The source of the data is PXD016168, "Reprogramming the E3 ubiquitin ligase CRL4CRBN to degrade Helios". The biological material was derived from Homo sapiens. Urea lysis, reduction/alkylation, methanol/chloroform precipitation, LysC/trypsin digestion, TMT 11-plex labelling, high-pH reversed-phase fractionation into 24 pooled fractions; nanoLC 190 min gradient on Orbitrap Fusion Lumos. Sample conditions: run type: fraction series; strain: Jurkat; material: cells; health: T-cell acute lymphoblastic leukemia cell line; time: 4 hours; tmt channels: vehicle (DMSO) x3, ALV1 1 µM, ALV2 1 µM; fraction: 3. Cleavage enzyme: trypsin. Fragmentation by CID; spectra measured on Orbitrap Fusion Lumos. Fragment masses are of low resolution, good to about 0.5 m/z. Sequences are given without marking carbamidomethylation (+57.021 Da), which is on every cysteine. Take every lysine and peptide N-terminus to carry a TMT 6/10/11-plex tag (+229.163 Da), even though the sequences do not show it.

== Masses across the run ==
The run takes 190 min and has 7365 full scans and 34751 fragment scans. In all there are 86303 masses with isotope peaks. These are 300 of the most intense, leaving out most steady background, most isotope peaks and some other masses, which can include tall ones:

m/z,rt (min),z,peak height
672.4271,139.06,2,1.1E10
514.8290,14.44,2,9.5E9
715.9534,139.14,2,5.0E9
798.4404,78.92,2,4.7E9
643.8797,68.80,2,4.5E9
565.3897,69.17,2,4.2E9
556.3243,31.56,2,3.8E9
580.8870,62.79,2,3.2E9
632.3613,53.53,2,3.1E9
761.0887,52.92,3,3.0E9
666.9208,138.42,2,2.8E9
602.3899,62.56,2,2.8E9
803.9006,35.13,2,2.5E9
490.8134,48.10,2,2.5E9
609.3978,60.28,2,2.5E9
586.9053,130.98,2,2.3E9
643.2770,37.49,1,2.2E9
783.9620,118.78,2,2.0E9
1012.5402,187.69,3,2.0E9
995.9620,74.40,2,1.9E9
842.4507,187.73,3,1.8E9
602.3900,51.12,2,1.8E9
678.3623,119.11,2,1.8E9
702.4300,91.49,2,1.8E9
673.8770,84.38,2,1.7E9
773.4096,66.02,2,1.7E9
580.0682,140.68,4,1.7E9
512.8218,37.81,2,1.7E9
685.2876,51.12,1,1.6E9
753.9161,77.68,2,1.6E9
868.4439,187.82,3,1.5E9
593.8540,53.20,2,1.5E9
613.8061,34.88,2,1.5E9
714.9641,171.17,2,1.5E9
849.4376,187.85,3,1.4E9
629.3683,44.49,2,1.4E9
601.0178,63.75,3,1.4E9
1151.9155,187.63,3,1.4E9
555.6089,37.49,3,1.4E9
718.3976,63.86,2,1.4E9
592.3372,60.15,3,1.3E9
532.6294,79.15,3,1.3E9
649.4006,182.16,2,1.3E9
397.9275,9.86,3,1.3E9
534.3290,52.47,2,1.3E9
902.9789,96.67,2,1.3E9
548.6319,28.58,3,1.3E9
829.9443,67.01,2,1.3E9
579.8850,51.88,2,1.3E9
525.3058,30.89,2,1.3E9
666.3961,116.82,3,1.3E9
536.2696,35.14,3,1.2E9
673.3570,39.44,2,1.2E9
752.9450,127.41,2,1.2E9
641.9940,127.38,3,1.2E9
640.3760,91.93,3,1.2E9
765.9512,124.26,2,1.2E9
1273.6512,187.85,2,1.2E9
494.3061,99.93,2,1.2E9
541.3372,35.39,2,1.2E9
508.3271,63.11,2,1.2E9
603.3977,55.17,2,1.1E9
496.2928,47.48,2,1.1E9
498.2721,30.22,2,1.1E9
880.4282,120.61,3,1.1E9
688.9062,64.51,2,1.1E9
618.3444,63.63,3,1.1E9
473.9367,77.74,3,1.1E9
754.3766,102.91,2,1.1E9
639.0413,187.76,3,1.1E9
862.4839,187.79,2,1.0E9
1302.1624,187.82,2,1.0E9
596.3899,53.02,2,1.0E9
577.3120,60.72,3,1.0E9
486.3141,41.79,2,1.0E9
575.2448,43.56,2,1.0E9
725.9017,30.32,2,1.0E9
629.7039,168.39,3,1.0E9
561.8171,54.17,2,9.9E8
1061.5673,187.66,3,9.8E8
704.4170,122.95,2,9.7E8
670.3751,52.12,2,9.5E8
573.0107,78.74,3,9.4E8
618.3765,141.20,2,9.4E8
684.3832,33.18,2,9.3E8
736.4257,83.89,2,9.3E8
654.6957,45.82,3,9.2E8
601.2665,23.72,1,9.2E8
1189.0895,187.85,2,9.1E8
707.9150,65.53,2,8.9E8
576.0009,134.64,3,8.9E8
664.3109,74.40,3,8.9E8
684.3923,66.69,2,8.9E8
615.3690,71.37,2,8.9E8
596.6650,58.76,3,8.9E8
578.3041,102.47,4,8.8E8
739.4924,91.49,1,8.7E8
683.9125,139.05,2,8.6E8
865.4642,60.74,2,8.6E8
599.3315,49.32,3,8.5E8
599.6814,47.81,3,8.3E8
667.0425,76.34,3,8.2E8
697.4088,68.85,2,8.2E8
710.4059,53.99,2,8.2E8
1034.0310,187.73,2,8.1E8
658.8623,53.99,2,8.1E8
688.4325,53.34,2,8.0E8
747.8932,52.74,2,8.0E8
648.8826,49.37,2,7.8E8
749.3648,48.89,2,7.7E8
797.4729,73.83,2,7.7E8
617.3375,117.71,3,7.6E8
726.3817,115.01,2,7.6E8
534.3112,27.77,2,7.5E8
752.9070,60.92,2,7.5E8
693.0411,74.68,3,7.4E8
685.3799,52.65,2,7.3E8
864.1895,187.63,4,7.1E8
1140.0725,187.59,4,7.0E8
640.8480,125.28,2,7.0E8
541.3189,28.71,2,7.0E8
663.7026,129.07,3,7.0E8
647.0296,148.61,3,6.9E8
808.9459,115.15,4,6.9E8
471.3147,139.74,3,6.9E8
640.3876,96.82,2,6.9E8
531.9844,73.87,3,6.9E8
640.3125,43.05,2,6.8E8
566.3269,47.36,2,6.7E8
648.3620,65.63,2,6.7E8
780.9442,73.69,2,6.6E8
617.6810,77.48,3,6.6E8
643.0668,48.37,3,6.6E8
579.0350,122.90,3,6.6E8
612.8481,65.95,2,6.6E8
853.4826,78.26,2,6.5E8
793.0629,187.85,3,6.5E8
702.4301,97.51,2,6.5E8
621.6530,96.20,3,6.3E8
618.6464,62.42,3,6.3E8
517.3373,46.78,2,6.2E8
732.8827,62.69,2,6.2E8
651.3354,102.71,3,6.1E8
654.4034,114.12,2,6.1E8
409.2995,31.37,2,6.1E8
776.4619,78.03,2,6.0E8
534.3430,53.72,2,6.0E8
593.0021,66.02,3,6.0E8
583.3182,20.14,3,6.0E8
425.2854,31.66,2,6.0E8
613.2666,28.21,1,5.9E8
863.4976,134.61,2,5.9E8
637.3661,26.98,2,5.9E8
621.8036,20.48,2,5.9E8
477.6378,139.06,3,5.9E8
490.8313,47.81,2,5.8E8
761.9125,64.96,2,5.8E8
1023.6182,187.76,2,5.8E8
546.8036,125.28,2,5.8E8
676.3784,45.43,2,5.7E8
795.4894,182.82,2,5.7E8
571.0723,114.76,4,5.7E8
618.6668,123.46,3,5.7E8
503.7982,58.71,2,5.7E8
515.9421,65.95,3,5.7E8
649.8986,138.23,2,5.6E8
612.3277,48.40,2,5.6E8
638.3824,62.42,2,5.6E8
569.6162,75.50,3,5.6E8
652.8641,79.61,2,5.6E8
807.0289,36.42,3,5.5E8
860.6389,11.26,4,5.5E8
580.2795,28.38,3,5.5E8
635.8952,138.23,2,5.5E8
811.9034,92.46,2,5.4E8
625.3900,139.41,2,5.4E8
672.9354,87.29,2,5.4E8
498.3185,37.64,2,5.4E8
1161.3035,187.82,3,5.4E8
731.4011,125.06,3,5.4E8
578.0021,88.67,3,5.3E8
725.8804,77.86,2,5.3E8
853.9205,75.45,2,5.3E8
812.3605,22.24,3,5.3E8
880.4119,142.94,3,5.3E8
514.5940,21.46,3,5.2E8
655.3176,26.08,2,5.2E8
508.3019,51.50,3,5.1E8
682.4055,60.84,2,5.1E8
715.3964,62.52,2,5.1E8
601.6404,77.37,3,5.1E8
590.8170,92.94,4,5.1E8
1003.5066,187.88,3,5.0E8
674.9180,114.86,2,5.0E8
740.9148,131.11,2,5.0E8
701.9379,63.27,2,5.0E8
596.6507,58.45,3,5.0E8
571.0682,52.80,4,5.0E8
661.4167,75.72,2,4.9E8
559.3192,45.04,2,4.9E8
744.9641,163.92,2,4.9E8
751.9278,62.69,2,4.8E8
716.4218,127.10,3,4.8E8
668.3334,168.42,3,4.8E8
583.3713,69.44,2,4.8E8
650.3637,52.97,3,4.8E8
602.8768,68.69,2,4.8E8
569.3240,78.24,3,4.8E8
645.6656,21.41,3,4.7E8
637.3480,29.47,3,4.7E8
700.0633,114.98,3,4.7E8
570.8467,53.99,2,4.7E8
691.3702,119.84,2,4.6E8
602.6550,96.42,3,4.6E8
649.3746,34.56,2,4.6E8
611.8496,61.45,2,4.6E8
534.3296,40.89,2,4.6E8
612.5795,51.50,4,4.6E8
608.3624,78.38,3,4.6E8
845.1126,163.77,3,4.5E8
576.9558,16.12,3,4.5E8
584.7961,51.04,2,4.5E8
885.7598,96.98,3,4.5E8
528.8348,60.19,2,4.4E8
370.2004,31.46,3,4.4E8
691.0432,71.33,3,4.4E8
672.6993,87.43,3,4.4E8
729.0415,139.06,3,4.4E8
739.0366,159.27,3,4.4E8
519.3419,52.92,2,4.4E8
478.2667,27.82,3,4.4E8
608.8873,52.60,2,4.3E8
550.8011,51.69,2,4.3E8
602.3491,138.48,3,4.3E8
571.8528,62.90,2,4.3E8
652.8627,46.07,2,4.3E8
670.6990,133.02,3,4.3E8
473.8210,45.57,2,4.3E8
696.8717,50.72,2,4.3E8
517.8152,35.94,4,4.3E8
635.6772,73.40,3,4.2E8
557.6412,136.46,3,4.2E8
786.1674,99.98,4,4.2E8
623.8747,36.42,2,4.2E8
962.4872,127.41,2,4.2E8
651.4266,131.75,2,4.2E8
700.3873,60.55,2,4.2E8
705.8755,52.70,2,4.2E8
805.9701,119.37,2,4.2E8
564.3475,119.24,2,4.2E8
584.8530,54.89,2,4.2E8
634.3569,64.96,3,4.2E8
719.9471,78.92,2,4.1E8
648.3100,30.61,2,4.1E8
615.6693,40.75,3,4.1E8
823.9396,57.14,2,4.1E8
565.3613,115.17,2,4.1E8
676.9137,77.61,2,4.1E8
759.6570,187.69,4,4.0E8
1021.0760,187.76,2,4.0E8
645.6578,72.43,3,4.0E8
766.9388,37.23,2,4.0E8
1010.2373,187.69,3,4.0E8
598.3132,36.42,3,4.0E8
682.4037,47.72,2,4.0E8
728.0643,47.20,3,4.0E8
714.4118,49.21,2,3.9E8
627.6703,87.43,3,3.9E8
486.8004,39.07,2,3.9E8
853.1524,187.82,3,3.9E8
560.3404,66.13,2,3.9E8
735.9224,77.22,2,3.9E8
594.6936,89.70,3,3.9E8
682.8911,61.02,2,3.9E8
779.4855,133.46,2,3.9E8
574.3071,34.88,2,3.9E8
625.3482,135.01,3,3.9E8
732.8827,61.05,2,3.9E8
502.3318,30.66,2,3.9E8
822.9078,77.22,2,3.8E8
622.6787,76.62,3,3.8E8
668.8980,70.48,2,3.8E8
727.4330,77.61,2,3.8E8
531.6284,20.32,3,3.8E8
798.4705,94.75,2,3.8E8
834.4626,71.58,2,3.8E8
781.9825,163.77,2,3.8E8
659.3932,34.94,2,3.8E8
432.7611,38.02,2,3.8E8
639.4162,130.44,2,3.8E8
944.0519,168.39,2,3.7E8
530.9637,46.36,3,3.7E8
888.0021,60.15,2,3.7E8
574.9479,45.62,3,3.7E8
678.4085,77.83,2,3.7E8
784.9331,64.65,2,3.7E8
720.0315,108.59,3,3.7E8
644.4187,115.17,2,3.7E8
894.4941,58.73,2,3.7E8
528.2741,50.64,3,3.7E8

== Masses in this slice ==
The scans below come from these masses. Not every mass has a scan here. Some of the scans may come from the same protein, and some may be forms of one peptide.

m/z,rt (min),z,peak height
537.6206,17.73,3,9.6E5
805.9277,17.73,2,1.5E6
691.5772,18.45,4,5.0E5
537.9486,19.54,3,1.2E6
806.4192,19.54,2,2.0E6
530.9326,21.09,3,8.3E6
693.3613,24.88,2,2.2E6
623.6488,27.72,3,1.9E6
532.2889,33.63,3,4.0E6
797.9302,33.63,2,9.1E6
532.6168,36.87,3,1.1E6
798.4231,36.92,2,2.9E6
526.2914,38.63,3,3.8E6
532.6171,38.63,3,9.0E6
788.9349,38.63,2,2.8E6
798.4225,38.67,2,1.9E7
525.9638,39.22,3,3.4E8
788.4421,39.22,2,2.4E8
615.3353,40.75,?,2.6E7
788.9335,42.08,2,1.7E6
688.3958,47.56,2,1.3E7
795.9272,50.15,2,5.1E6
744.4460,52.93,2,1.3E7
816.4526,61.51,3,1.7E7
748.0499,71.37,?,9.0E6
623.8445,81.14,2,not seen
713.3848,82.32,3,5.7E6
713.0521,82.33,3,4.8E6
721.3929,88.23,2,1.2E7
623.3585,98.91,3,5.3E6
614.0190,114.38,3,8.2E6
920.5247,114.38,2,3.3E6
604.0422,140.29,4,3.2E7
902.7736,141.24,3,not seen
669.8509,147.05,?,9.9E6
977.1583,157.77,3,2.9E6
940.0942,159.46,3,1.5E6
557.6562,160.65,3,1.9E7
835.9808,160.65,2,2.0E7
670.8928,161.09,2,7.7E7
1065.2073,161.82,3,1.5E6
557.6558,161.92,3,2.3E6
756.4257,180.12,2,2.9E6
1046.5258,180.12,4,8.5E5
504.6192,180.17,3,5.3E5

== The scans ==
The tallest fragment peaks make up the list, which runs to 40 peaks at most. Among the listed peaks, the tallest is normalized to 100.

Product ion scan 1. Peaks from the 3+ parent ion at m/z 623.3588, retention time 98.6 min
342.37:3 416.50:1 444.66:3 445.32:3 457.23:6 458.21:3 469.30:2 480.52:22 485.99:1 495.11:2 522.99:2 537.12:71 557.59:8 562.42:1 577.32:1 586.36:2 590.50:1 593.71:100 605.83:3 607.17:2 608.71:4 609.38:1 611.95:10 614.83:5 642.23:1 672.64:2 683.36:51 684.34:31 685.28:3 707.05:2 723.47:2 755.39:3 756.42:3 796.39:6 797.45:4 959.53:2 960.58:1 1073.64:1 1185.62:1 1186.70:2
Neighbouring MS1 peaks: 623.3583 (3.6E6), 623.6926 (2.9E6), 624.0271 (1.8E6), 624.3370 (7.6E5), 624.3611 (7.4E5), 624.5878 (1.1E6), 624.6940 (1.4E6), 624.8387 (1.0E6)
Peptide: APAPPPAGALLPEPGQR
Assignment confidence: 0.90
Other possibilities: -
Protein: Homeobox protein Hox-B4 (HOXB4, P17483)
Assignments: b8 2+ = 444.66, y4 = 457.23, b9 2+ = 480.52, b10 2+ = 537.12, y5 = 586.36, b11 2+ = 593.71, y6 = 683.36, y7 = 796.39, y7 iso1 = 797.45, b9 = 959.53

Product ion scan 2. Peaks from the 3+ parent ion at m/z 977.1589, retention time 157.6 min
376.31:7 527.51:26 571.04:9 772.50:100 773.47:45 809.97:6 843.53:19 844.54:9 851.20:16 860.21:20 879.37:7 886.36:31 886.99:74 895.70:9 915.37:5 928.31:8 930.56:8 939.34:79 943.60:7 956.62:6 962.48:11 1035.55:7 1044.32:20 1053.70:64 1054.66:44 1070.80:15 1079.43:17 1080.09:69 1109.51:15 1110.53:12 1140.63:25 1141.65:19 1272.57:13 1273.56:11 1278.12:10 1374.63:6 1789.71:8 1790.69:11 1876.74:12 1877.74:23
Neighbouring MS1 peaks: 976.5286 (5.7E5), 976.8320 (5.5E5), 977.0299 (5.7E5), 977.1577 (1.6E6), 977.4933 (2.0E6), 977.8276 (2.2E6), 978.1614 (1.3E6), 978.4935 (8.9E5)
Peptide: AGSEECVFYTDETASPLAPDLAK
Assignment confidence: 0.90
Other possibilities: -
Protein: Protein MTSS 2 (MTSS2, Q765P7)
Assignments: y1 = 376.31, y8 2+ = 527.51, y9 2+ = 571.04, y5 = 772.50, y5 iso1 = 773.47, y6 = 843.53, y6 iso1 = 844.54, b13 2+ = 860.21, b14-H2O 2+ = 886.36, b14 2+ = 895.70, b15 2+ = 939.34, y7 = 956.62, b7 = 962.48, b17 2+ = 1044.32, y8 = 1053.70, y8 iso1 = 1054.66, b18 2+ = 1079.43, b8 = 1109.51, b8 iso1 = 1110.53, y9 = 1140.63, y9 iso1 = 1141.65, b9 = 1272.57, b9 iso1 = 1273.56, b14 = 1789.71, b15 = 1876.74

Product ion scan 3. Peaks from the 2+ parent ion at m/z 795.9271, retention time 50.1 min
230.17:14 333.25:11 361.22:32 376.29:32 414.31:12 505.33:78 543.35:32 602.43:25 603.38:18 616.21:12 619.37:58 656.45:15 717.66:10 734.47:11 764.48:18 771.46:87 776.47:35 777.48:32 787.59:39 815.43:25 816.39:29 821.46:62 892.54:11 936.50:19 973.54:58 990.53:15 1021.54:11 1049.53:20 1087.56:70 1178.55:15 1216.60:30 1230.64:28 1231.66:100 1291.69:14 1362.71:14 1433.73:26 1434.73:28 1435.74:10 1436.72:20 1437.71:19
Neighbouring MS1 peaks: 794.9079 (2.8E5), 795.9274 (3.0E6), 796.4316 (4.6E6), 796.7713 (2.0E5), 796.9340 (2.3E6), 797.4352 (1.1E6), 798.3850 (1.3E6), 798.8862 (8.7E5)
Peptide: MPIEDSSPEK
Assignment confidence: 0.99
Other possibilities: -
Protein: Nuclear receptor corepressor 1 (NCOR1, O75376)
Assignments: a1 = 333.25, b1 = 361.22, y1 = 376.29, y2 = 505.33, a3 = 543.35, y3 = 602.43, y5 = 776.47, b5 = 815.43, y9 = 1230.64

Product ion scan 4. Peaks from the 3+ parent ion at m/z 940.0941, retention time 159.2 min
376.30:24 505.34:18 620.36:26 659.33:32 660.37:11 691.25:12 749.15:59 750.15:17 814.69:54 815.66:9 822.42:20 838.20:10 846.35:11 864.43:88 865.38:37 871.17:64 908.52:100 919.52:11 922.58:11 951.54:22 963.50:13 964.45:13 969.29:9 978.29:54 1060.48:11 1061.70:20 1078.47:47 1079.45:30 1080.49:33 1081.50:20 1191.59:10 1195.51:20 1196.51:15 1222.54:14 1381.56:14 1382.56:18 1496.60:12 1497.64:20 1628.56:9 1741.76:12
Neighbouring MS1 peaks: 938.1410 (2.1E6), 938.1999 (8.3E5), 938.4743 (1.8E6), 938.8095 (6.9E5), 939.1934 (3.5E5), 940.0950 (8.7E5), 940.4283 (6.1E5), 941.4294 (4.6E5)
Peptide: QDSVYEEDWDMLDVDEDEK
Assignment confidence: 0.99
Other possibilities: -
Protein: Probable E3 ubiquitin-protein ligase HERC1 (HERC1, Q15751)
Assignments: y1 = 376.30, y2 = 505.34, y3 = 620.36, b4 = 659.33, b4 iso1 = 660.37, b9 2+ = 691.25, b10 2+ = 749.15, b11 2+ = 814.69, b5 = 822.42, y5-H2O = 846.35, y5 = 864.43, y5 iso1 = 865.38, b12 2+ = 871.17, b13-H2O 2+ = 919.52, b6 = 951.54, y6 = 963.50, b14 2+ = 978.29, y7-H2O = 1060.48, y7 = 1078.47, y7 iso1 = 1079.45, b7 or y15 2+ = 1080.49, y8 = 1191.59, b8 = 1195.51, b8 iso1 = 1196.51, b9 = 1381.56, b10 = 1496.60

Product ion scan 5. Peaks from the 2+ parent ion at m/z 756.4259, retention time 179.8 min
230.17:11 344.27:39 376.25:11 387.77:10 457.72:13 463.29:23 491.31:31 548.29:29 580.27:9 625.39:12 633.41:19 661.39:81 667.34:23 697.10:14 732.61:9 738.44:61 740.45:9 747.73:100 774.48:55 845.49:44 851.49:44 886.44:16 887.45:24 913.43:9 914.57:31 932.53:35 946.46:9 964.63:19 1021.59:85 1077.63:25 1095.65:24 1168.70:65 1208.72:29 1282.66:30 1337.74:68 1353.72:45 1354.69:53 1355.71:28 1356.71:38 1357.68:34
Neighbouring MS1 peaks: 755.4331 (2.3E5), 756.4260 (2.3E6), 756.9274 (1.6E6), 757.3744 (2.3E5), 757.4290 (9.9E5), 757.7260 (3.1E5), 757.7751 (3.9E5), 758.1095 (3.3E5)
Peptide: NFGLIASYLER
Assignment confidence: 0.99
Other possibilities: -
Protein: Nuclear receptor corepressor 1 (NCOR1, O75376)
Assignments: b1 = 344.27, a2 = 463.29, b2 = 491.31, b3 = 548.29, y4 = 580.27, a4 = 633.41, b4 = 661.39, y5 = 667.34, y6 = 738.44, precursor-H2O 2+ = 747.73, b5 = 774.48, b6 = 845.49, y7 = 851.49, b7-H2O = 914.57, b7 = 932.53, y8-H2O = 946.46, y8 = 964.63, y9 = 1021.59, b8-H2O = 1077.63, b8 = 1095.65, y10 = 1168.70, b9 = 1208.72, b10 = 1337.74

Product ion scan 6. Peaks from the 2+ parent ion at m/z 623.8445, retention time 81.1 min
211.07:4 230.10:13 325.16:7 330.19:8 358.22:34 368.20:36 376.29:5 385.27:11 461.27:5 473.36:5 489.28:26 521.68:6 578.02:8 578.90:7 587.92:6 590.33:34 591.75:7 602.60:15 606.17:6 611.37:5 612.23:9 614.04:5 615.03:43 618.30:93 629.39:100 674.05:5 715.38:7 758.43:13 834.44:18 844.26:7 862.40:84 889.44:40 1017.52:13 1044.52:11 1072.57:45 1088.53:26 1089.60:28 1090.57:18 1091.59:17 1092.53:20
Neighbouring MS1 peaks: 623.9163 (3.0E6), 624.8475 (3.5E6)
Peptide: QMEPFPLR
Assignment confidence: 0.99
Other possibilities: -
Protein: Peptide deformylase, mitochondrial (PDF, Q9HBH1)
Assignments: a1 = 330.19, b1 = 358.22, y3-NH3 = 368.20, y3 = 385.27, a2 = 461.27, b2 = 489.28, a3 = 590.33, y5-H2O = 611.37, precursor-H2O 2+ = 615.03, b3 = 618.30, y5 = 629.39, b4 = 715.38, y6 = 758.43, a5 = 834.44, b5 = 862.40, y7 = 889.44, a7 = 1044.52, b7 = 1072.57

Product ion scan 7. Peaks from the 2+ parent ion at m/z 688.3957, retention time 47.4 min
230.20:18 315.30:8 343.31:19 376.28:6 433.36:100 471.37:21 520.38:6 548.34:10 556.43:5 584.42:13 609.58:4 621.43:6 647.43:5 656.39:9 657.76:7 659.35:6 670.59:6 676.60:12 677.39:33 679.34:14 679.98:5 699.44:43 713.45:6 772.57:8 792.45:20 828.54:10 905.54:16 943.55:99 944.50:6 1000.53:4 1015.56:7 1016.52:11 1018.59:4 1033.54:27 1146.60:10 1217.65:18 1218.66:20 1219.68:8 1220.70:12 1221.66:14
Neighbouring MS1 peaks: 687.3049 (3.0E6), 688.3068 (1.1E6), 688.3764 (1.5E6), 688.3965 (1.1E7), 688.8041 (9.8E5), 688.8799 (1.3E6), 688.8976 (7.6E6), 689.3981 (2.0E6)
Peptide: IQIDEDGK
Assignment confidence: 0.99
Other possibilities: -
Protein: Centromere protein P (CENPP, Q6IPU0)
Assignments: a1 = 315.30, b1 = 343.31, y1 = 376.28, y2 = 433.36, b2 = 471.37, y3 = 548.34, a3 = 556.43, b3 = 584.42, y4-H2O = 659.35, y4 = 677.39, precursor-H2O 2+ = 679.34, b4 = 699.44, y5 = 792.45, b5 = 828.54, y6 = 905.54, b6 = 943.55, b6 iso1 = 944.50, b7 = 1000.53, y7-H2O = 1015.56, y7-NH3 = 1016.52, y7 = 1033.54

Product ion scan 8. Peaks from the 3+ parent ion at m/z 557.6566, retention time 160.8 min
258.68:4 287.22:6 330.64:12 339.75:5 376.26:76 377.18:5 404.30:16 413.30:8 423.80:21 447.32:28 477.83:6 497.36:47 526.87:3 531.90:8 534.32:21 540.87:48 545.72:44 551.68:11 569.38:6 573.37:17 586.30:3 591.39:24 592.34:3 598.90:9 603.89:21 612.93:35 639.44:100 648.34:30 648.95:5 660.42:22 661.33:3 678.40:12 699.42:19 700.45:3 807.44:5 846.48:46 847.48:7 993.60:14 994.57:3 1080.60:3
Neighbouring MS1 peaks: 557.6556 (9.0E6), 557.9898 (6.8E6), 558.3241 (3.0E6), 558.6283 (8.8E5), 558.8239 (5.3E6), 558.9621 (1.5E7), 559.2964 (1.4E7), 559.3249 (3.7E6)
Peptide: NIELFFSGSAK
Assignment confidence: 0.99
Other possibilities: -
Protein: DNA (cytosine-5)-methyltransferase 1 (DNMT1, P26358)
Assignments: y5-H2O 2+ = 330.64, y5 2+ = 339.75, y1 = 376.26, y1 iso1 = 377.18, y6-H2O 2+ = 404.30, y6 2+ = 413.30, b5 2+ = 423.80, y2 = 447.32, y7-H2O 2+ = 477.83, b6 2+ = 497.36, b7-H2O 2+ = 531.90, y3 = 534.32, b7 2+ = 540.87, precursor-H2O 3+ = 551.68, y4-H2O = 573.37, b3 = 586.30, y4 = 591.39, y4 iso1 = 592.34, y9-H2O 2+ = 598.90, b9-H2O 2+ = 603.89, b9 2+ = 612.93, b10-H2O 2+ = 639.44, b10 2+ = 648.34, y5-H2O = 660.42, y5 = 678.40, b4 = 699.42, b4 iso1 = 700.45, y6-H2O = 807.44, b5 = 846.48, b5 iso1 = 847.48, b6 = 993.60, b6 iso1 = 994.57, b7 = 1080.60

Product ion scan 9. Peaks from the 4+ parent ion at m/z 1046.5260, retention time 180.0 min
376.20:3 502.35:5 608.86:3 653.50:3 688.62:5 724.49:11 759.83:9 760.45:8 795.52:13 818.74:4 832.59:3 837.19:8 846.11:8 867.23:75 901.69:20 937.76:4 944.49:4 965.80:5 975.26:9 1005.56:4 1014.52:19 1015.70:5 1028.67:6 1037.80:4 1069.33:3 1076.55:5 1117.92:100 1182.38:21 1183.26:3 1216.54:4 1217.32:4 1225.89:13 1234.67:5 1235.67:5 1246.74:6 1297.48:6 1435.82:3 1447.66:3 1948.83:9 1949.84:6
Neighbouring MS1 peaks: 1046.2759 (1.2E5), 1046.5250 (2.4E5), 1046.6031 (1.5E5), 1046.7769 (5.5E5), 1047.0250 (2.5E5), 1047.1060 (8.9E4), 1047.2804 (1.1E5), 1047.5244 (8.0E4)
Peptide: SMTNEAAAASAAAAAATEEPPPPLPPPPEPISTEPVETSR with an M+1 precursor
Assignment confidence: 0.90
Other possibilities: -
Protein: Nuclear receptor corepressor 1 (NCOR1, O75376)
Assignments: b12 2+ = 653.50, y6 = 688.62, b14 2+ = 724.49, b15 2+ = 759.83, b16 2+ = 795.52, y15 2+ = 818.74, b17 2+ = 846.11, y16 2+ = 867.23, b18-H2O 2+ or y8-NH3 = 901.69, b19 2+ = 975.26, b20-H2O 2+ = 1014.52, y20 2+ = 1069.33, b9 = 1076.55, y21 2+ = 1117.92, y22 2+ = 1182.38, b24 2+ = 1225.89, b11 = 1234.67, y23 2+ = 1246.74, y24 2+ = 1297.48, b14 = 1447.66, b19 = 1948.83, b19 iso1 = 1949.84

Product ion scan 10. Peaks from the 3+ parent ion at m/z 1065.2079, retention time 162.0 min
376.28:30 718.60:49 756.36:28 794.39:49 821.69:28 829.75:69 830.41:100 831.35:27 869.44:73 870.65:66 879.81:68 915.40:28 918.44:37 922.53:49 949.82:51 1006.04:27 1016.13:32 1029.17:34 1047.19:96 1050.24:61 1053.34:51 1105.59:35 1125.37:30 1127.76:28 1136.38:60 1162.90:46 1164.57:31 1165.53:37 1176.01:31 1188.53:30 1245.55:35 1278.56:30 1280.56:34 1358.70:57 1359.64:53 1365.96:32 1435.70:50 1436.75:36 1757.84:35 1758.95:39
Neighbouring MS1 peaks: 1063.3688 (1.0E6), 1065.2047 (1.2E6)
Peptide: LGELNIGM(+15.99)DGLGNEVSALNQQCNGSK with an M+1 precursor
Assignment confidence: 0.45
Other possibilities: LGELNIGM(+15.99)DGLGNEVSALN(+0.98)QQCNGSK (confidence 0.35)
A deamidated peptide is hard to tell from a heavier isotope of the unmodified one.
Protein: WD repeat-containing protein 47 (WDR47, O94967), if the peptide is right
Assignments (first sequence): y1 = 376.28, b5 or b13-H2O 2+ = 756.36, y5 = 794.39, b14 2+ = 830.41, b6 = 869.44, b15 2+ = 879.81, y15 2+ = 918.44, y6 = 922.53, b18-H2O 2+ = 1006.04, b20 2+ = 1136.38, y20 2+ = 1162.90, y8 = 1164.57, b9 = 1188.53, b10 = 1245.55, b22 2+ = 1280.56, b11 = 1358.70, b11 iso1 = 1359.64, b24 2+ = 1365.96, y11 = 1435.70, y11 iso1 = 1436.75, b15 = 1757.84, b15 iso1 = 1758.95

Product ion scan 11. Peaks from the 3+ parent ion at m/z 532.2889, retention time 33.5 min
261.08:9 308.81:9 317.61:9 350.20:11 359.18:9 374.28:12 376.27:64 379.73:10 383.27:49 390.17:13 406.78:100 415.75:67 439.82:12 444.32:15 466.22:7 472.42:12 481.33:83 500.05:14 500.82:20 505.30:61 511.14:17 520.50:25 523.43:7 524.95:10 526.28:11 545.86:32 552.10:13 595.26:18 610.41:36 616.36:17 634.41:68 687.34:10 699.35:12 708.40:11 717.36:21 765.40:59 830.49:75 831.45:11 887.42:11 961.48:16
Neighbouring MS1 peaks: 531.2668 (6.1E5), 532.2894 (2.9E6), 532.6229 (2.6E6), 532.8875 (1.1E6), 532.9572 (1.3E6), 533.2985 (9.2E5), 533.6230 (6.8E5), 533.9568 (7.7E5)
Peptide: SNGQTIMEEK
Assignment confidence: 0.99
Other possibilities: -
Protein: Rho guanine nucleotide exchange factor 6 (ARHGEF6, Q15052)
Assignments: b5-H2O 2+ = 350.20, b5 2+ or y1-NH3 = 359.18, y1 = 376.27, y4 2+ = 383.27, b6-H2O 2+ = 406.78, b6 2+ = 415.75, y5 2+ = 439.82, b7-H2O 2+ = 472.42, b7 2+ = 481.33, y2 = 505.30, precursor-H2O 3+ = 526.28, b8 2+ = 545.86, b9 2+ = 610.41, b4 = 616.36, y3 = 634.41, b5-H2O = 699.35, b5 = 717.36, y4 = 765.40, b6 = 830.49, b6 iso1 = 831.45, b7 = 961.48

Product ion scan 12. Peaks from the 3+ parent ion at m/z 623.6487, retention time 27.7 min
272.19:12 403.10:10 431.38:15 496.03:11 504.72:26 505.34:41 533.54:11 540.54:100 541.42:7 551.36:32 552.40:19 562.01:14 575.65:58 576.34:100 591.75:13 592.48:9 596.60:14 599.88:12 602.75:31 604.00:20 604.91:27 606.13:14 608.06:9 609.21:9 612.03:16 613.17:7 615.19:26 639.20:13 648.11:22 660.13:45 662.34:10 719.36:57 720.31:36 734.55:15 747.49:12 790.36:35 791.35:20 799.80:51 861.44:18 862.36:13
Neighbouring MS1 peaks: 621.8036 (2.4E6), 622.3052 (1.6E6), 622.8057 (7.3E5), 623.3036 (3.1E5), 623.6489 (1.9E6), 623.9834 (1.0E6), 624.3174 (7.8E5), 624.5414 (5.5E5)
Peptide: HALPVGGM(+15.99)AAGSGDMPR
Assignment confidence: 0.99
Other possibilities: -
Protein: T-complex protein 11-like protein 1 (TCP11L1, Q9NUJ3)
Assignments: y2 = 272.19, y3 or b6 2+ = 403.10, y9 2+ or b7 2+ = 431.38, y10 2+ or b8 2+ = 504.72, y11 2+ = 533.54, b9 2+ = 540.54, b3 = 551.36, y12 2+ = 562.01, b10 2+ = 575.65, b12 2+ = 648.11, y14 2+ = 660.13, y6 = 662.34, y7 = 719.36, b5 = 747.49, y8 = 790.36, y8 iso1 = 791.35, b15 2+ = 799.80, y9 or b7 = 861.44

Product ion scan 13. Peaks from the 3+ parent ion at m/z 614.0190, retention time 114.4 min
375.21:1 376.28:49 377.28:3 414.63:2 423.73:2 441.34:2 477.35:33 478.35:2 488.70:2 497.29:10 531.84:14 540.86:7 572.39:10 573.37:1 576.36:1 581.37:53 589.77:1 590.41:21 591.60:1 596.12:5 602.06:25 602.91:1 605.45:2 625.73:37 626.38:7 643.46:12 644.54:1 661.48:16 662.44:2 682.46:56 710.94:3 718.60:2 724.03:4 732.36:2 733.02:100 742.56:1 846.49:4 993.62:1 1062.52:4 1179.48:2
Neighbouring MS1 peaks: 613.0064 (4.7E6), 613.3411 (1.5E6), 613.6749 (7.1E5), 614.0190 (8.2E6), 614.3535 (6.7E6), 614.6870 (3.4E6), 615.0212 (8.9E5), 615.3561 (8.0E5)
Peptide: VACGTQFSVALTK
Assignment confidence: 0.99
Other possibilities: -
Protein: Probable E3 ubiquitin-protein ligase HERC1 (HERC1, Q15751)
Assignments: y1 = 376.28, y1 iso1 = 377.28, y2 = 477.35, y2 iso1 = 478.35, b7 2+ = 497.29, b8-H2O 2+ = 531.84, b8 2+ = 540.86, y3-H2O = 572.39, y3-H2O iso1 = 573.37, b9-H2O 2+ = 581.37, y3 = 590.41, y3 iso1 = 591.60, b10 2+ = 625.73, y4-H2O = 643.46, y4-H2O iso1 = 644.54, y4 = 661.48, y4 iso1 = 662.44, b11 2+ = 682.46, b5 = 718.60, b12-H2O 2+ = 724.03, b12 2+ = 733.02, b6 = 846.49, b8-H2O = 1062.52

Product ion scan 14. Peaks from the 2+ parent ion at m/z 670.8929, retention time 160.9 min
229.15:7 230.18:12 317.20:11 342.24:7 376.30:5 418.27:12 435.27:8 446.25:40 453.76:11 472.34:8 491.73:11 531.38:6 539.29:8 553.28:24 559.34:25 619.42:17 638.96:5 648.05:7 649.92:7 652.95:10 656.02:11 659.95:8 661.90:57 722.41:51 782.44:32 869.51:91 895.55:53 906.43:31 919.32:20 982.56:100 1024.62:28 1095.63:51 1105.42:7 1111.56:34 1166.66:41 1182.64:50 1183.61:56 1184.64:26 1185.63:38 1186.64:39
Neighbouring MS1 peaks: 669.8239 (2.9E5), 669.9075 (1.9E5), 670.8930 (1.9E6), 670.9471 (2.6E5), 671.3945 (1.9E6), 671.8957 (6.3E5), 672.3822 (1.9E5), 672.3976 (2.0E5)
Peptide: SELYFLIAR
Assignment confidence: 0.99
Other possibilities: -
Protein: PH-interacting protein (PHIP, Q8WWQ0) (or a close relative)
Assignments: y2-NH3 = 229.15, b1 = 317.20, y3-NH3 = 342.24, a2 = 418.27, b2 = 446.25, y4 = 472.34, a3 = 531.38, b3 = 559.34, y5 = 619.42, precursor-H2O 2+ = 661.90, b4 = 722.41, y6 = 782.44, b5 = 869.51, y7 = 895.55, b6 = 982.56, y8 = 1024.62, b7 = 1095.63, b8 = 1166.66

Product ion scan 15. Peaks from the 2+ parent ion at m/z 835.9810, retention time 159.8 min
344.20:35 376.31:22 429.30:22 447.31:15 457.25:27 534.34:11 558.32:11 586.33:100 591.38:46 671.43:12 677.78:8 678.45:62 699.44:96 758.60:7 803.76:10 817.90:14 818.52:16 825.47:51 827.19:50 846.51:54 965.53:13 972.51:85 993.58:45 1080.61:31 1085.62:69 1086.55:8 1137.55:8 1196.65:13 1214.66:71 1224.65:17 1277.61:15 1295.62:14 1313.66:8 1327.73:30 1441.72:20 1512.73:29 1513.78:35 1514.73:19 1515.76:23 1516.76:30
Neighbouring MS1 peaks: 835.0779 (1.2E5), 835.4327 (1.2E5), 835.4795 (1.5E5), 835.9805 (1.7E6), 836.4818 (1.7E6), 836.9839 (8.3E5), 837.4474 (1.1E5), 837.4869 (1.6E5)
Same neutral mass as scan 8, in a different charge state. Recurring here: that scan's b5, b6, b7, y1, y2, y3, y4 and y5.
Peptide: NIELFFSGSAK
Assignment confidence: 0.99
Other possibilities: -
Protein: DNA (cytosine-5)-methyltransferase 1 (DNMT1, P26358)
Assignments: b1 = 344.20, y1 = 376.31, a2 or y2-H2O = 429.30, y2 = 447.31, b2 = 457.25, y3 = 534.34, a3 = 558.32, b3 = 586.33, y4 = 591.38, a4 = 671.43, y5 = 678.45, b4 = 699.44, a5 = 818.52, y6 = 825.47, precursor-H2O 2+ = 827.19, b5 = 846.51, a6 = 965.53, y7 = 972.51, b6 = 993.58, b7 = 1080.61, y8 = 1085.62, y8 iso1 = 1086.55, b8 = 1137.55, y9-H2O or a9 = 1196.65, y9 = 1214.66, b9 = 1224.65, b10-H2O = 1277.61, b10 = 1295.62, y10 = 1327.73

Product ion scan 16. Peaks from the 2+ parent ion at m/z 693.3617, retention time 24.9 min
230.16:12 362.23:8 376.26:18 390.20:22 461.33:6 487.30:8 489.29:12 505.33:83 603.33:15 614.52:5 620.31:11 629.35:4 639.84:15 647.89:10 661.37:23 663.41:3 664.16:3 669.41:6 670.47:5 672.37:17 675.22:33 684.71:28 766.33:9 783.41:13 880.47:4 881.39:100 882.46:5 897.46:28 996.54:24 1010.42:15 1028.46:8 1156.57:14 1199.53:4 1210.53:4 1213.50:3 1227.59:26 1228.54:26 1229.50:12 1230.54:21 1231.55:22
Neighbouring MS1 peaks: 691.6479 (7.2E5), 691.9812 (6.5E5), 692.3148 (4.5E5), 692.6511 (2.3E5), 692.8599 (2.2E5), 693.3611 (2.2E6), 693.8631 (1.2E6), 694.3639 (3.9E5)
Peptide: CVNYDEK
Assignment confidence: 0.99
Other possibilities: -
Protein: E3 ubiquitin-protein ligase SHPRH (SHPRH, Q149N8)
Assignments: a1 = 362.23, y1 = 376.26, b1 = 390.20, a2 = 461.33, y2-H2O = 487.30, b2 = 489.29, y2 = 505.33, b3 = 603.33, y3 = 620.31, b4 = 766.33, y4 = 783.41, y5-NH3 = 880.47, b5 = 881.39, b5 iso1 = 882.46, y5 = 897.46, y6 = 996.54, b6 = 1010.42

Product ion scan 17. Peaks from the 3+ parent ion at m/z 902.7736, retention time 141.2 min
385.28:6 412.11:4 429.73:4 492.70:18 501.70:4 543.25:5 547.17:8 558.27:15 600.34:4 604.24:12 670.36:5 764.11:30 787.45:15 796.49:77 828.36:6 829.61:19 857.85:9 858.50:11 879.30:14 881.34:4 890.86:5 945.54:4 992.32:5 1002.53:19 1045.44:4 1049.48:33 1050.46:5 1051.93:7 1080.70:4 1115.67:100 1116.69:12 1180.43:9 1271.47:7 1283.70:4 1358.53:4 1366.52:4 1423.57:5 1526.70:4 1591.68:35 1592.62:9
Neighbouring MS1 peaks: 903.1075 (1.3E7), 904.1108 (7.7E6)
Peptide: no reliable match

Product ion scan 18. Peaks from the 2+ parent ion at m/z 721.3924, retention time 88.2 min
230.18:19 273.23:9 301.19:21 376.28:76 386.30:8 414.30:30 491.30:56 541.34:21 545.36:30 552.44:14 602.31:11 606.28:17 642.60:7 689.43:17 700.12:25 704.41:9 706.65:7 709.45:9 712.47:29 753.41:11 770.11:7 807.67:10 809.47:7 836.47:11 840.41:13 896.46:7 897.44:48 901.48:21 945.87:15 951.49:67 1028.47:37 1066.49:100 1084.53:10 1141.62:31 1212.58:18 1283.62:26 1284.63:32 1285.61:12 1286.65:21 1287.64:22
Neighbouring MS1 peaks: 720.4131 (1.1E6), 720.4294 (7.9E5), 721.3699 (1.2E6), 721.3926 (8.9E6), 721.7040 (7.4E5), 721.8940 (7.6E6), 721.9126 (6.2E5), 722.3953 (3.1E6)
Peptide: ALMGSFDDK
Assignment confidence: 0.99
Other possibilities: -
Protein: Nuclear receptor corepressor 1 (NCOR1, O75376)
Assignments: a1 = 273.23, b1 = 301.19, y1 = 376.28, a2 = 386.30, b2 = 414.30, y2 = 491.30, b3 = 545.36, b4 = 602.31, y3 = 606.28, b5 = 689.43, precursor-H2O 2+ = 712.47, y4 = 753.41, b6 = 836.47, y5 = 840.41, y6 = 897.44, b7 = 951.49, y7 = 1028.47, b8 = 1066.49, y8 = 1141.62

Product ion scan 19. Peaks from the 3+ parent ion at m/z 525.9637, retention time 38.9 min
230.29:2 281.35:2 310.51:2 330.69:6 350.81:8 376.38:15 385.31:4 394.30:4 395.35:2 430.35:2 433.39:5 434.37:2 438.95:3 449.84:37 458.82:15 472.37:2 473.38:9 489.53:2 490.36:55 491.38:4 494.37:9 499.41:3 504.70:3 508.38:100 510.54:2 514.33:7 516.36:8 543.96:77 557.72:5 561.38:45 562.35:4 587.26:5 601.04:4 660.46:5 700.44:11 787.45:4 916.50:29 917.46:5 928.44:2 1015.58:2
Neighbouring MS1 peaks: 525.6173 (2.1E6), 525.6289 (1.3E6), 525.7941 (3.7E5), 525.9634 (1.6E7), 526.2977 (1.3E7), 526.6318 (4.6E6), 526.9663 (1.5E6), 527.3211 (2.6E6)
Peptide: DNQLSEVANK
Assignment confidence: 0.99
Other possibilities: -
Protein: Nucleolar and coiled-body phosphoprotein 1 (NOLC1, Q14978)
Assignments: y3 2+ = 281.35, y1 = 376.38, b5-H2O 2+ = 385.31, b5 2+ = 394.30, y6 2+ = 438.95, b6-H2O 2+ = 449.84, b6 2+ = 458.82, y2-H2O = 472.37, y2-NH3 = 473.38, y2 = 490.36, y2 iso1 = 491.38, b7-H2O 2+ = 499.41, b7 2+ = 508.38, b8 2+ = 543.96, y3 = 561.38, y3 iso1 = 562.35, b3 = 587.26, b9 2+ = 601.04, y4 = 660.46, b4 = 700.44, b5 = 787.45, b6 = 916.50, b6 iso1 = 917.46, b7 = 1015.58

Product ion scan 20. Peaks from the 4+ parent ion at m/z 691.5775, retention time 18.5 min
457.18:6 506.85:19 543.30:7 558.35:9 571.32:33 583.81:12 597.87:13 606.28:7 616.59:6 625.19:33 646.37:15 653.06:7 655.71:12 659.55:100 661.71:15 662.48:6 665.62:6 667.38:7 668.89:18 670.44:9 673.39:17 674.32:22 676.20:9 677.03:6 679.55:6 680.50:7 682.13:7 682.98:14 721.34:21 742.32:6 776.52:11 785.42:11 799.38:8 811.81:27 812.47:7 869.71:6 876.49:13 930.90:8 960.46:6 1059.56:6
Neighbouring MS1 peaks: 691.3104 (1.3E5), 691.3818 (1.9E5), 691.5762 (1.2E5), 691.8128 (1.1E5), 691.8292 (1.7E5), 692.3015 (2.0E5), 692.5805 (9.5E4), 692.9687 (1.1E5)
Peptide: EWTPCGPHQGQDEGRGPAPGSGTR
Assignment confidence: 0.90
Other possibilities: -
Protein: Sterile alpha motif domain-containing protein 1 (SAMD1, Q6SPF0)
Assignments: y11 2+ = 506.85, y12 2+ = 571.32, b8 2+ = 597.87, b3 = 646.37, b15 3+ = 655.71, b9 2+ = 661.71, y15 2+ = 721.34, y8 = 742.32, y16 2+ = 785.42, y9 = 799.38, b12 2+ = 811.81, b13 2+ = 876.49, y19 2+ = 930.90, b6 = 960.46, y21 2+ = 1059.56

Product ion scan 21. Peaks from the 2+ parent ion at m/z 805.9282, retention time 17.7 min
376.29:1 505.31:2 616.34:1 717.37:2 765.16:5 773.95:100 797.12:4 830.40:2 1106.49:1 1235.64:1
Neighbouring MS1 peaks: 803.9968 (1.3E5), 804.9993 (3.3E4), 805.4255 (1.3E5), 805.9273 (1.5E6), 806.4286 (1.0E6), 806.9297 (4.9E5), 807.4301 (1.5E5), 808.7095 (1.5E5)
Against scan 11, this peptide measures about 16.00 Da heavier. Shared peaks include scan 11's b5, b6, y1 and y2.
Peptide: SNGQTIM(+15.99)EEK
Assignment confidence: 0.90
Other possibilities: -
Protein: Rho guanine nucleotide exchange factor 6 (ARHGEF6, Q15052)
Assignments: y1 = 376.29, y2 = 505.31, b5 = 717.37, precursor-H2O 2+ = 797.12, b6 = 830.40, b8 = 1106.49, b9 = 1235.64

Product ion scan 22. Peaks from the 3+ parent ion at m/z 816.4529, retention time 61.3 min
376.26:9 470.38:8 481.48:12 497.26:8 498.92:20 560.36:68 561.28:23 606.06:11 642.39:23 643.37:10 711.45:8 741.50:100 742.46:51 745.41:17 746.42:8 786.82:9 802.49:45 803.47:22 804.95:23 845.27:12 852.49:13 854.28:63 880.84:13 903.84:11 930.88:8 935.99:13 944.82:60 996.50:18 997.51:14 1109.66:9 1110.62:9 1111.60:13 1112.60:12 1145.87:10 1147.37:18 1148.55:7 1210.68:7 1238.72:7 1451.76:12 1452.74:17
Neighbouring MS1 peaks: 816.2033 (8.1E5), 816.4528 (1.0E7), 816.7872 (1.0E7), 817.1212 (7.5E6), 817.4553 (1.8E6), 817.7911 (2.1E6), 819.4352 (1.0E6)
Peptide: NNALVPGTIQVN(+0.98)GHGGQPSK
Assignment confidence: 0.90
Other possibilities: -
Protein: PH-interacting protein (PHIP, Q8WWQ0)
Assignments: y1 = 376.26, y7 2+ = 470.38, y8 2+ or b8 2+ = 498.92, y3 = 560.36, y3 iso1 = 561.28, y10 2+ = 606.06, b4 = 642.39, b4 iso1 = 643.37, b5 = 741.50, b5 iso1 = 742.46, y5 = 745.41, y5 iso1 = 746.42, y6 = 802.49, y6 iso1 = 803.47, y15 2+ = 854.28, b16 2+ = 880.84, y16 2+ = 903.84, b17-NH3 2+ or b17-H2O 2+ = 935.99, b17 2+ = 944.82, y8 = 996.50, y8 iso1 = 997.51, b9 = 1109.66, y9 = 1111.60, y10 = 1210.68, y12 or b12 = 1451.76

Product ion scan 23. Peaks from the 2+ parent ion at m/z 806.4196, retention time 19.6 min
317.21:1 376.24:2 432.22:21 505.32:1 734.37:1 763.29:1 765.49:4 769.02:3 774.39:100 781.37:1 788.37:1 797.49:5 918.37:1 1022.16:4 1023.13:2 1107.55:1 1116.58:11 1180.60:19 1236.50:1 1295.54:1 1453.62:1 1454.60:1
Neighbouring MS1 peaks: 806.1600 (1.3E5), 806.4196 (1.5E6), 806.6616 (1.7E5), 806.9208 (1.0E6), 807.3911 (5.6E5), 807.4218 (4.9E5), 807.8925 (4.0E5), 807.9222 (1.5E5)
Peptide: SN(+0.98)GQTIM(+15.99)EEK
Assignment confidence: 0.99
Other possibilities: -
Protein: Rho guanine nucleotide exchange factor 6 (ARHGEF6, Q15052)
Assignments: b1 = 317.21, y1 = 376.24, b2 = 432.22, y2 = 505.32, y4 = 781.37, precursor-H2O 2+ = 797.49, b8 = 1107.55, y8 = 1180.60, b9 = 1236.50

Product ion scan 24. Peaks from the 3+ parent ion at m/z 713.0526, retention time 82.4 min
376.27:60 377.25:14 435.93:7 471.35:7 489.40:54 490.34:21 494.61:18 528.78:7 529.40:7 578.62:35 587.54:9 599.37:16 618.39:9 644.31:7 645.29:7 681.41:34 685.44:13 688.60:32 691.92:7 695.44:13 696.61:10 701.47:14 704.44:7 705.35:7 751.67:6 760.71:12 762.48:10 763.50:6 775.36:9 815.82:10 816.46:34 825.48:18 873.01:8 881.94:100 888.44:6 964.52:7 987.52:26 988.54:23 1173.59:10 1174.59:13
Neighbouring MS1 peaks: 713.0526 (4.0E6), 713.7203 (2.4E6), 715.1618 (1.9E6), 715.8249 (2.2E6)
Peptide: GDNTASLVSVDSGSEIK
Assignment confidence: 0.99
Other possibilities: -
Protein: Hydroxylysine kinase (HYKK, A2RU49)
Assignments: y1 = 376.27, y1 iso1 = 377.25, y2-H2O = 471.35, y2 = 489.40, y2 iso1 = 490.34, b8 2+ = 494.61, b9-H2O 2+ = 528.78, b10-H2O 2+ = 578.62, b10 2+ = 587.54, b4-H2O = 599.37, y3 = 618.39, b12 2+ = 688.60, b14 2+ or y13 2+ = 760.71, y5 = 762.48, y5 iso1 = 763.50, b6 = 775.36, b15-H2O 2+ = 815.82, b16 2+ = 881.94, b7 = 888.44, y7 = 964.52, b8 = 987.52, b10 = 1173.59

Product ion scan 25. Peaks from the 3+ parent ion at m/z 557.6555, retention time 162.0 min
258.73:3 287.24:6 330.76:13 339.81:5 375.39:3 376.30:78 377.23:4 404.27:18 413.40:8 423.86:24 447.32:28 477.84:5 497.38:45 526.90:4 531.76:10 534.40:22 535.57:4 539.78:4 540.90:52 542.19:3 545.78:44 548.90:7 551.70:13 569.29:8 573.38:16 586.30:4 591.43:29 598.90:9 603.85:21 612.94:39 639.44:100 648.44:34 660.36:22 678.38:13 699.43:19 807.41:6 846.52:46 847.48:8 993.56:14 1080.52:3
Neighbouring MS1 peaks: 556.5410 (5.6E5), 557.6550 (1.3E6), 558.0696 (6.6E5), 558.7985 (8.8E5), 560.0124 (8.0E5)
Same neutral mass as scan 15, in a different charge state, but 2 min later. The peaks in common include that scan's b5, b6, b7, y1, y2, y3, y4 and y5.
Peptide: NIELFFSGSAK
Assignment confidence: 0.99
Other possibilities: -
Protein: DNA (cytosine-5)-methyltransferase 1 (DNMT1, P26358)
Assignments: y5-H2O 2+ = 330.76, y5 2+ = 339.81, y1 = 376.30, y1 iso1 = 377.23, y6-H2O 2+ = 404.27, y6 2+ = 413.40, b5 2+ = 423.86, y2 = 447.32, y7-H2O 2+ = 477.84, b6 2+ = 497.38, b7-H2O 2+ = 531.76, y3 = 534.40, y3 iso1 = 535.57, b7 2+ = 540.90, precursor-H2O 3+ = 551.70, y4-H2O = 573.38, b3 = 586.30, y4 = 591.43, y9-H2O 2+ = 598.90, b9-H2O 2+ = 603.85, b9 2+ = 612.94, b10-H2O 2+ = 639.44, b10 2+ = 648.44, y5-H2O = 660.36, y5 = 678.38, b4 = 699.43, y6-H2O = 807.41, b5 = 846.52, b5 iso1 = 847.48, b6 = 993.56, b7 = 1080.52

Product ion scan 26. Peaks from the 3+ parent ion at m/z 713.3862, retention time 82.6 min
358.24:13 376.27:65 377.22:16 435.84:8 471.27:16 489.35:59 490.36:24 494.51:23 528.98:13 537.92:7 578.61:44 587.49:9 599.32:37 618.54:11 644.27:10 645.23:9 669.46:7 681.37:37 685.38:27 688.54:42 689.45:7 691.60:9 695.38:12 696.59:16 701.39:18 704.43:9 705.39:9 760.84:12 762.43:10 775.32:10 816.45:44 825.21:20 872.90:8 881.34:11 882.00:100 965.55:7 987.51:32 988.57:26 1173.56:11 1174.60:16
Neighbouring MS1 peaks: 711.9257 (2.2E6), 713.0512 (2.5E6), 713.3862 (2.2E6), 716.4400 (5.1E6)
Peptide: GDNTASLVSVDSGSEIK with an M+1 precursor
Assignment confidence: 0.99
Other possibilities: -
Protein: Hydroxylysine kinase (HYKK, A2RU49)
Assignments: y1-H2O = 358.24, y1 = 376.27, y1 iso1 = 377.22, y2-H2O = 471.27, y2 = 489.35, y2 iso1 = 490.36, b8 2+ = 494.51, b9-H2O 2+ = 528.98, b9 2+ = 537.92, b10-H2O 2+ = 578.61, b10 2+ = 587.49, b4-H2O = 599.32, y3 = 618.54, b12 2+ = 688.54, y4 = 705.39, y13 2+ or b14 2+ = 760.84, y5 = 762.43, b6 = 775.32, b15 2+ = 825.21, b16 2+ = 881.34, b8 = 987.51, b8 iso1 = 988.57, b10 = 1173.56

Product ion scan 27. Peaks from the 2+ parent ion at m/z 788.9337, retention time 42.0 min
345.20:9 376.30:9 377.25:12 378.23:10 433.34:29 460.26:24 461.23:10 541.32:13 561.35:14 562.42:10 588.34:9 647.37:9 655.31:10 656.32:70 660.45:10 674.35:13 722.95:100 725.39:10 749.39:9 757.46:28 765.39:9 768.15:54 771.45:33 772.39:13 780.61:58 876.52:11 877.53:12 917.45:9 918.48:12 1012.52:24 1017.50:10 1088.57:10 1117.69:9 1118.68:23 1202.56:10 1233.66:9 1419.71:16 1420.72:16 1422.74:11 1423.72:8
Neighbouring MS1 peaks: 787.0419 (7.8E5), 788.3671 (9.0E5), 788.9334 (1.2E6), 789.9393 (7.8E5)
Compared with scan 19, the neutral mass is about 0.98 Da heavier. The peaks in common include that scan's y1, y3 and y4.
Peptide: DN(+0.98)QLSEVANK
Assignment confidence: 0.98
Other possibilities: -
Protein: Nucleolar and coiled-body phosphoprotein 1 (NOLC1, Q14978)
Assignments: b1 = 345.20, y1 = 376.30, b2 = 460.26, y3 = 561.35, b3 = 588.34, y4 = 660.45, b5-NH3 or y5-H2O = 771.45, y6 = 876.52, b6 = 917.45, y8 = 1117.69

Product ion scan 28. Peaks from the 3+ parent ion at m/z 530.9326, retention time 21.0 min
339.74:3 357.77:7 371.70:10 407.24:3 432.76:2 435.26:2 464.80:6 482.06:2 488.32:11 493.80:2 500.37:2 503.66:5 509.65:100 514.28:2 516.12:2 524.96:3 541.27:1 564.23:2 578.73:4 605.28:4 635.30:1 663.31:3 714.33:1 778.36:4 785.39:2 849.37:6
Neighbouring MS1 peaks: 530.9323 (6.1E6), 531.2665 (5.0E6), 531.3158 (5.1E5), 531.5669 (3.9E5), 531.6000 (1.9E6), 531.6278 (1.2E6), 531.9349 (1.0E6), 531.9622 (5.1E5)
Peptide: EM(+15.99)VHADVELM(+15.99)R
Assignment confidence: 0.99
Other possibilities: -
Protein: GDP-mannose 4,6 dehydratase (GMDS, O60547)
Assignments: b4 2+ = 371.70, b5 2+ = 407.24, b6 2+ = 464.80, b2-H2O = 488.32, precursor-H2O 3+ = 524.96, y4 = 564.23, b8 2+ = 578.73, b3 = 605.28, y5 = 663.31, y6 = 778.36, y7 = 849.37

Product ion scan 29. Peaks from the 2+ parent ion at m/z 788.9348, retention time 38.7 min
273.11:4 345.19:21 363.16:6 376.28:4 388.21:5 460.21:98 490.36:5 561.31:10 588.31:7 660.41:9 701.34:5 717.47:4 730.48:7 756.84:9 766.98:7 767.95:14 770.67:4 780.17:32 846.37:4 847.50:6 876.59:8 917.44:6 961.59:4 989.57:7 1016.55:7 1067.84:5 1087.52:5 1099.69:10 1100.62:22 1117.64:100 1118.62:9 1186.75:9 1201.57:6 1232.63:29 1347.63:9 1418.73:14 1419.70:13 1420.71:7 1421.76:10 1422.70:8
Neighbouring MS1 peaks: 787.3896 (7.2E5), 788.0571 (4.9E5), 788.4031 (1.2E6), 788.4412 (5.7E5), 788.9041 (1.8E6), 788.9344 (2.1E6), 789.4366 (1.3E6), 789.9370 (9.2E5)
Same precursor as scan 27, but 3 min earlier. Recurring here: scan 27's b2, b3, b6, y1, y3, y4, y6 and y8.
Peptide: DN(+0.98)QLSEVANK
Assignment confidence: 0.90
Other possibilities: DNQ(+0.98)LSEVANK (confidence 0.05)
The doubt is over which residue is modified.
Protein: Nucleolar and coiled-body phosphoprotein 1 (NOLC1, Q14978)
Assignments (first sequence): b1 = 345.19, y1 = 376.28, b2 = 460.21, y2 = 490.36, y3 = 561.31, b3 = 588.31, y4 = 660.41, b4 = 701.34, precursor-H2O 2+ = 780.17, y6 = 876.59, b6 = 917.44, y7 = 989.57, b7 = 1016.55, b8 = 1087.52, y8-H2O = 1099.69, y8-NH3 = 1100.62, y8 = 1117.64, y8 iso1 = 1118.62, b9 = 1201.57, y9 = 1232.63

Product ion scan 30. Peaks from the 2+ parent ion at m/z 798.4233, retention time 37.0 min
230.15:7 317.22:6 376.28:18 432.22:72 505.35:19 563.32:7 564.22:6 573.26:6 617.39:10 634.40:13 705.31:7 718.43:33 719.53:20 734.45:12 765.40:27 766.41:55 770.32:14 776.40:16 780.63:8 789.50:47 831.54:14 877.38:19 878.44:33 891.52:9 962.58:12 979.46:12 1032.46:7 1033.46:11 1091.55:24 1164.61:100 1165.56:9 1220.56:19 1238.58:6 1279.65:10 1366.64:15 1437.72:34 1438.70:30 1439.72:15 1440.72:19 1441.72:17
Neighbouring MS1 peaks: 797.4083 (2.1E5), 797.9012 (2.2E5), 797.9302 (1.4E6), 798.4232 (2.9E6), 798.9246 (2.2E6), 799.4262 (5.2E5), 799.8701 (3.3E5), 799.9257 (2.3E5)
Relative to scan 11, the neutral mass is about 0.99 Da heavier. Recurring here: scan 11's y1, y2, y3 and y4.
Peptide: SN(+0.98)GQTIMEEK
Assignment confidence: 0.95
Other possibilities: -
Protein: Rho guanine nucleotide exchange factor 6 (ARHGEF6, Q15052)
Assignments: b1 = 317.22, y1 = 376.28, b2 = 432.22, y2 = 505.35, b4 = 617.39, y3 = 634.40, b5 = 718.43, b5 iso1 = 719.53, y4 = 765.40, precursor-H2O 2+ = 789.50, b6 = 831.54, y5 = 878.44, b7 or y6-NH3 = 962.58, y6 = 979.46, b8 = 1091.55, y8 = 1164.61, y8 iso1 = 1165.56, b9 = 1220.56, y9 = 1279.65

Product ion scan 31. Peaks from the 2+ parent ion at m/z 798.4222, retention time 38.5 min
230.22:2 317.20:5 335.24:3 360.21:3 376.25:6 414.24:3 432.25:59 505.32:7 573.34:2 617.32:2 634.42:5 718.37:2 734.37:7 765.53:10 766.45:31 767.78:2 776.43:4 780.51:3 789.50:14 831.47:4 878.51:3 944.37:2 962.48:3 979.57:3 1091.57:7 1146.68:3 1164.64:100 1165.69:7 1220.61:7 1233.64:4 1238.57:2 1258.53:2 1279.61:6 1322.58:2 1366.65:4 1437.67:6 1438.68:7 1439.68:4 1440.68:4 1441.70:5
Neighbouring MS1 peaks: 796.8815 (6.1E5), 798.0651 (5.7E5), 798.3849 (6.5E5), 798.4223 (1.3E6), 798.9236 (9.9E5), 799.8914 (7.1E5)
Same precursor as scan 30. The peaks in common include that scan's y1, y2, y3, y4, y5, y6, y8 and y9.
Peptide: SN(+0.98)GQTIMEEK
Assignment confidence: 0.95
Other possibilities: -
Protein: Rho guanine nucleotide exchange factor 6 (ARHGEF6, Q15052)
Assignments: b1 = 317.20, y1 = 376.25, b2-H2O = 414.24, b2 = 432.25, y2 = 505.32, y3 = 634.42, b5 = 718.37, y4 = 765.53, precursor-H2O 2+ = 789.50, b6 = 831.47, y5 = 878.51, b7 = 962.48, y6 = 979.57, b8 = 1091.57, y8-H2O = 1146.68, y8 = 1164.64, y8 iso1 = 1165.69, b9 = 1220.61, y9 = 1279.61

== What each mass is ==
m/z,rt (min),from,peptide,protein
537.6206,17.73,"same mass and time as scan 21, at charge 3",SNGQTIM(+15.99)EEK,ARHGEF6
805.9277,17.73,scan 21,SNGQTIM(+15.99)EEK,ARHGEF6
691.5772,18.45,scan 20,EWTPCGPHQGQDEGRGPAPGSGTR,SAMD1
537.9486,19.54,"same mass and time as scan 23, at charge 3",SN(+0.98)GQTIM(+15.99)EEK,ARHGEF6
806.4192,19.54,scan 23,SN(+0.98)GQTIM(+15.99)EEK,ARHGEF6
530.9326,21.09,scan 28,EM(+15.99)VHADVELM(+15.99)R,GMDS
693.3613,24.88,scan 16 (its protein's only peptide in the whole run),CVNYDEK,SHPRH (rests on one peptide)
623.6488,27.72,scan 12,HALPVGGM(+15.99)AAGSGDMPR,TCP11L1
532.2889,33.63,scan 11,SNGQTIMEEK,ARHGEF6
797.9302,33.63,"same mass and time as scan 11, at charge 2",SNGQTIMEEK,ARHGEF6
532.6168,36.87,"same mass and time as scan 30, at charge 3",SN(+0.98)GQTIMEEK,ARHGEF6
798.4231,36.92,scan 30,SN(+0.98)GQTIMEEK,ARHGEF6
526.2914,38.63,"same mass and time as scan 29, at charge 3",DN(+0.98)QLSEVANK (site uncertain),NOLC1
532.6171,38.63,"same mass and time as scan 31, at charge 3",SN(+0.98)GQTIMEEK,ARHGEF6
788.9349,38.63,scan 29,DN(+0.98)QLSEVANK (site uncertain),NOLC1
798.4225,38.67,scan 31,SN(+0.98)GQTIMEEK,ARHGEF6
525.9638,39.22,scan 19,DNQLSEVANK,NOLC1
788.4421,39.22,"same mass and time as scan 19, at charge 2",DNQLSEVANK,NOLC1
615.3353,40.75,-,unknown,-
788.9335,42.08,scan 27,DN(+0.98)QLSEVANK,NOLC1
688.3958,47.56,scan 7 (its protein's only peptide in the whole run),IQIDEDGK,CENPP (rests on one peptide)
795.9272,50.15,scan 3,MPIEDSSPEK,NCOR1
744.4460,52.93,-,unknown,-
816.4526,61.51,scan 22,NNALVPGTIQVN(+0.98)GHGGQPSK,PHIP
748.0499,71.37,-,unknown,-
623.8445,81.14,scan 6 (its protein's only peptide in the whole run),QMEPFPLR,PDF (rests on one peptide)
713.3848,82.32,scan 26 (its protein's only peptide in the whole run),GDNTASLVSVDSGSEIK with an M+1 precursor,HYKK (rests on one peptide)
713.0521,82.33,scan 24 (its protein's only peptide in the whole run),GDNTASLVSVDSGSEIK,HYKK (rests on one peptide)
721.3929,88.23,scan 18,ALMGSFDDK,NCOR1
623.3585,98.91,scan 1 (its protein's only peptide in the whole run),APAPPPAGALLPEPGQR,HOXB4 (rests on one peptide)
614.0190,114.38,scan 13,VACGTQFSVALTK,HERC1
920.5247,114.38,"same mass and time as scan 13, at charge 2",VACGTQFSVALTK,HERC1
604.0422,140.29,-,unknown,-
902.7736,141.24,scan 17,unknown,-
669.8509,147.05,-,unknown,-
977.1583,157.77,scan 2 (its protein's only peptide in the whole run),AGSEECVFYTDETASPLAPDLAK,MTSS2 (rests on one peptide)
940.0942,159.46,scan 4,QDSVYEEDWDMLDVDEDEK,HERC1
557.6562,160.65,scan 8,NIELFFSGSAK,DNMT1
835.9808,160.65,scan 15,NIELFFSGSAK,DNMT1
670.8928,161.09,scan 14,SELYFLIAR,PHIP (or a close relative)
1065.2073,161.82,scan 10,LGELNIGM(+15.99)DGLGNEVSALNQQCNGSK with an M+1 precursor (only a guess),"WDR47, if the peptide is right"
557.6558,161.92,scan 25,NIELFFSGSAK,DNMT1
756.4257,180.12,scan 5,NFGLIASYLER,NCOR1
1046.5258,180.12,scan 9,SMTNEAAAASAAAAAATEEPPPPLPPPPEPISTEPVETSR with an M+1 precursor,NCOR1
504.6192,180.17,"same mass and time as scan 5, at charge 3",NFGLIASYLER,NCOR1

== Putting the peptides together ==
- Scans 3, 5, 9 and 18: 4 peptides of Nuclear receptor corepressor 1 (NCOR1, O75376). These scans cover residues 458-468, 588-627, 1190-1199 and 2270-2278 of its 2440 residues.
- Scans 4 and 13: 2 peptides of Probable E3 ubiquitin-protein ligase HERC1 (HERC1, Q15751). These scans cover residues 3069-3087 and 4244-4256 of its 4861 residues.
- Scans 14 and 22: 2 peptides of PH-interacting protein (PHIP, Q8WWQ0). These scans cover residues 13-21 and 1614-1633 of its 1821 residues. 1 of the peptides could also come from a close relative.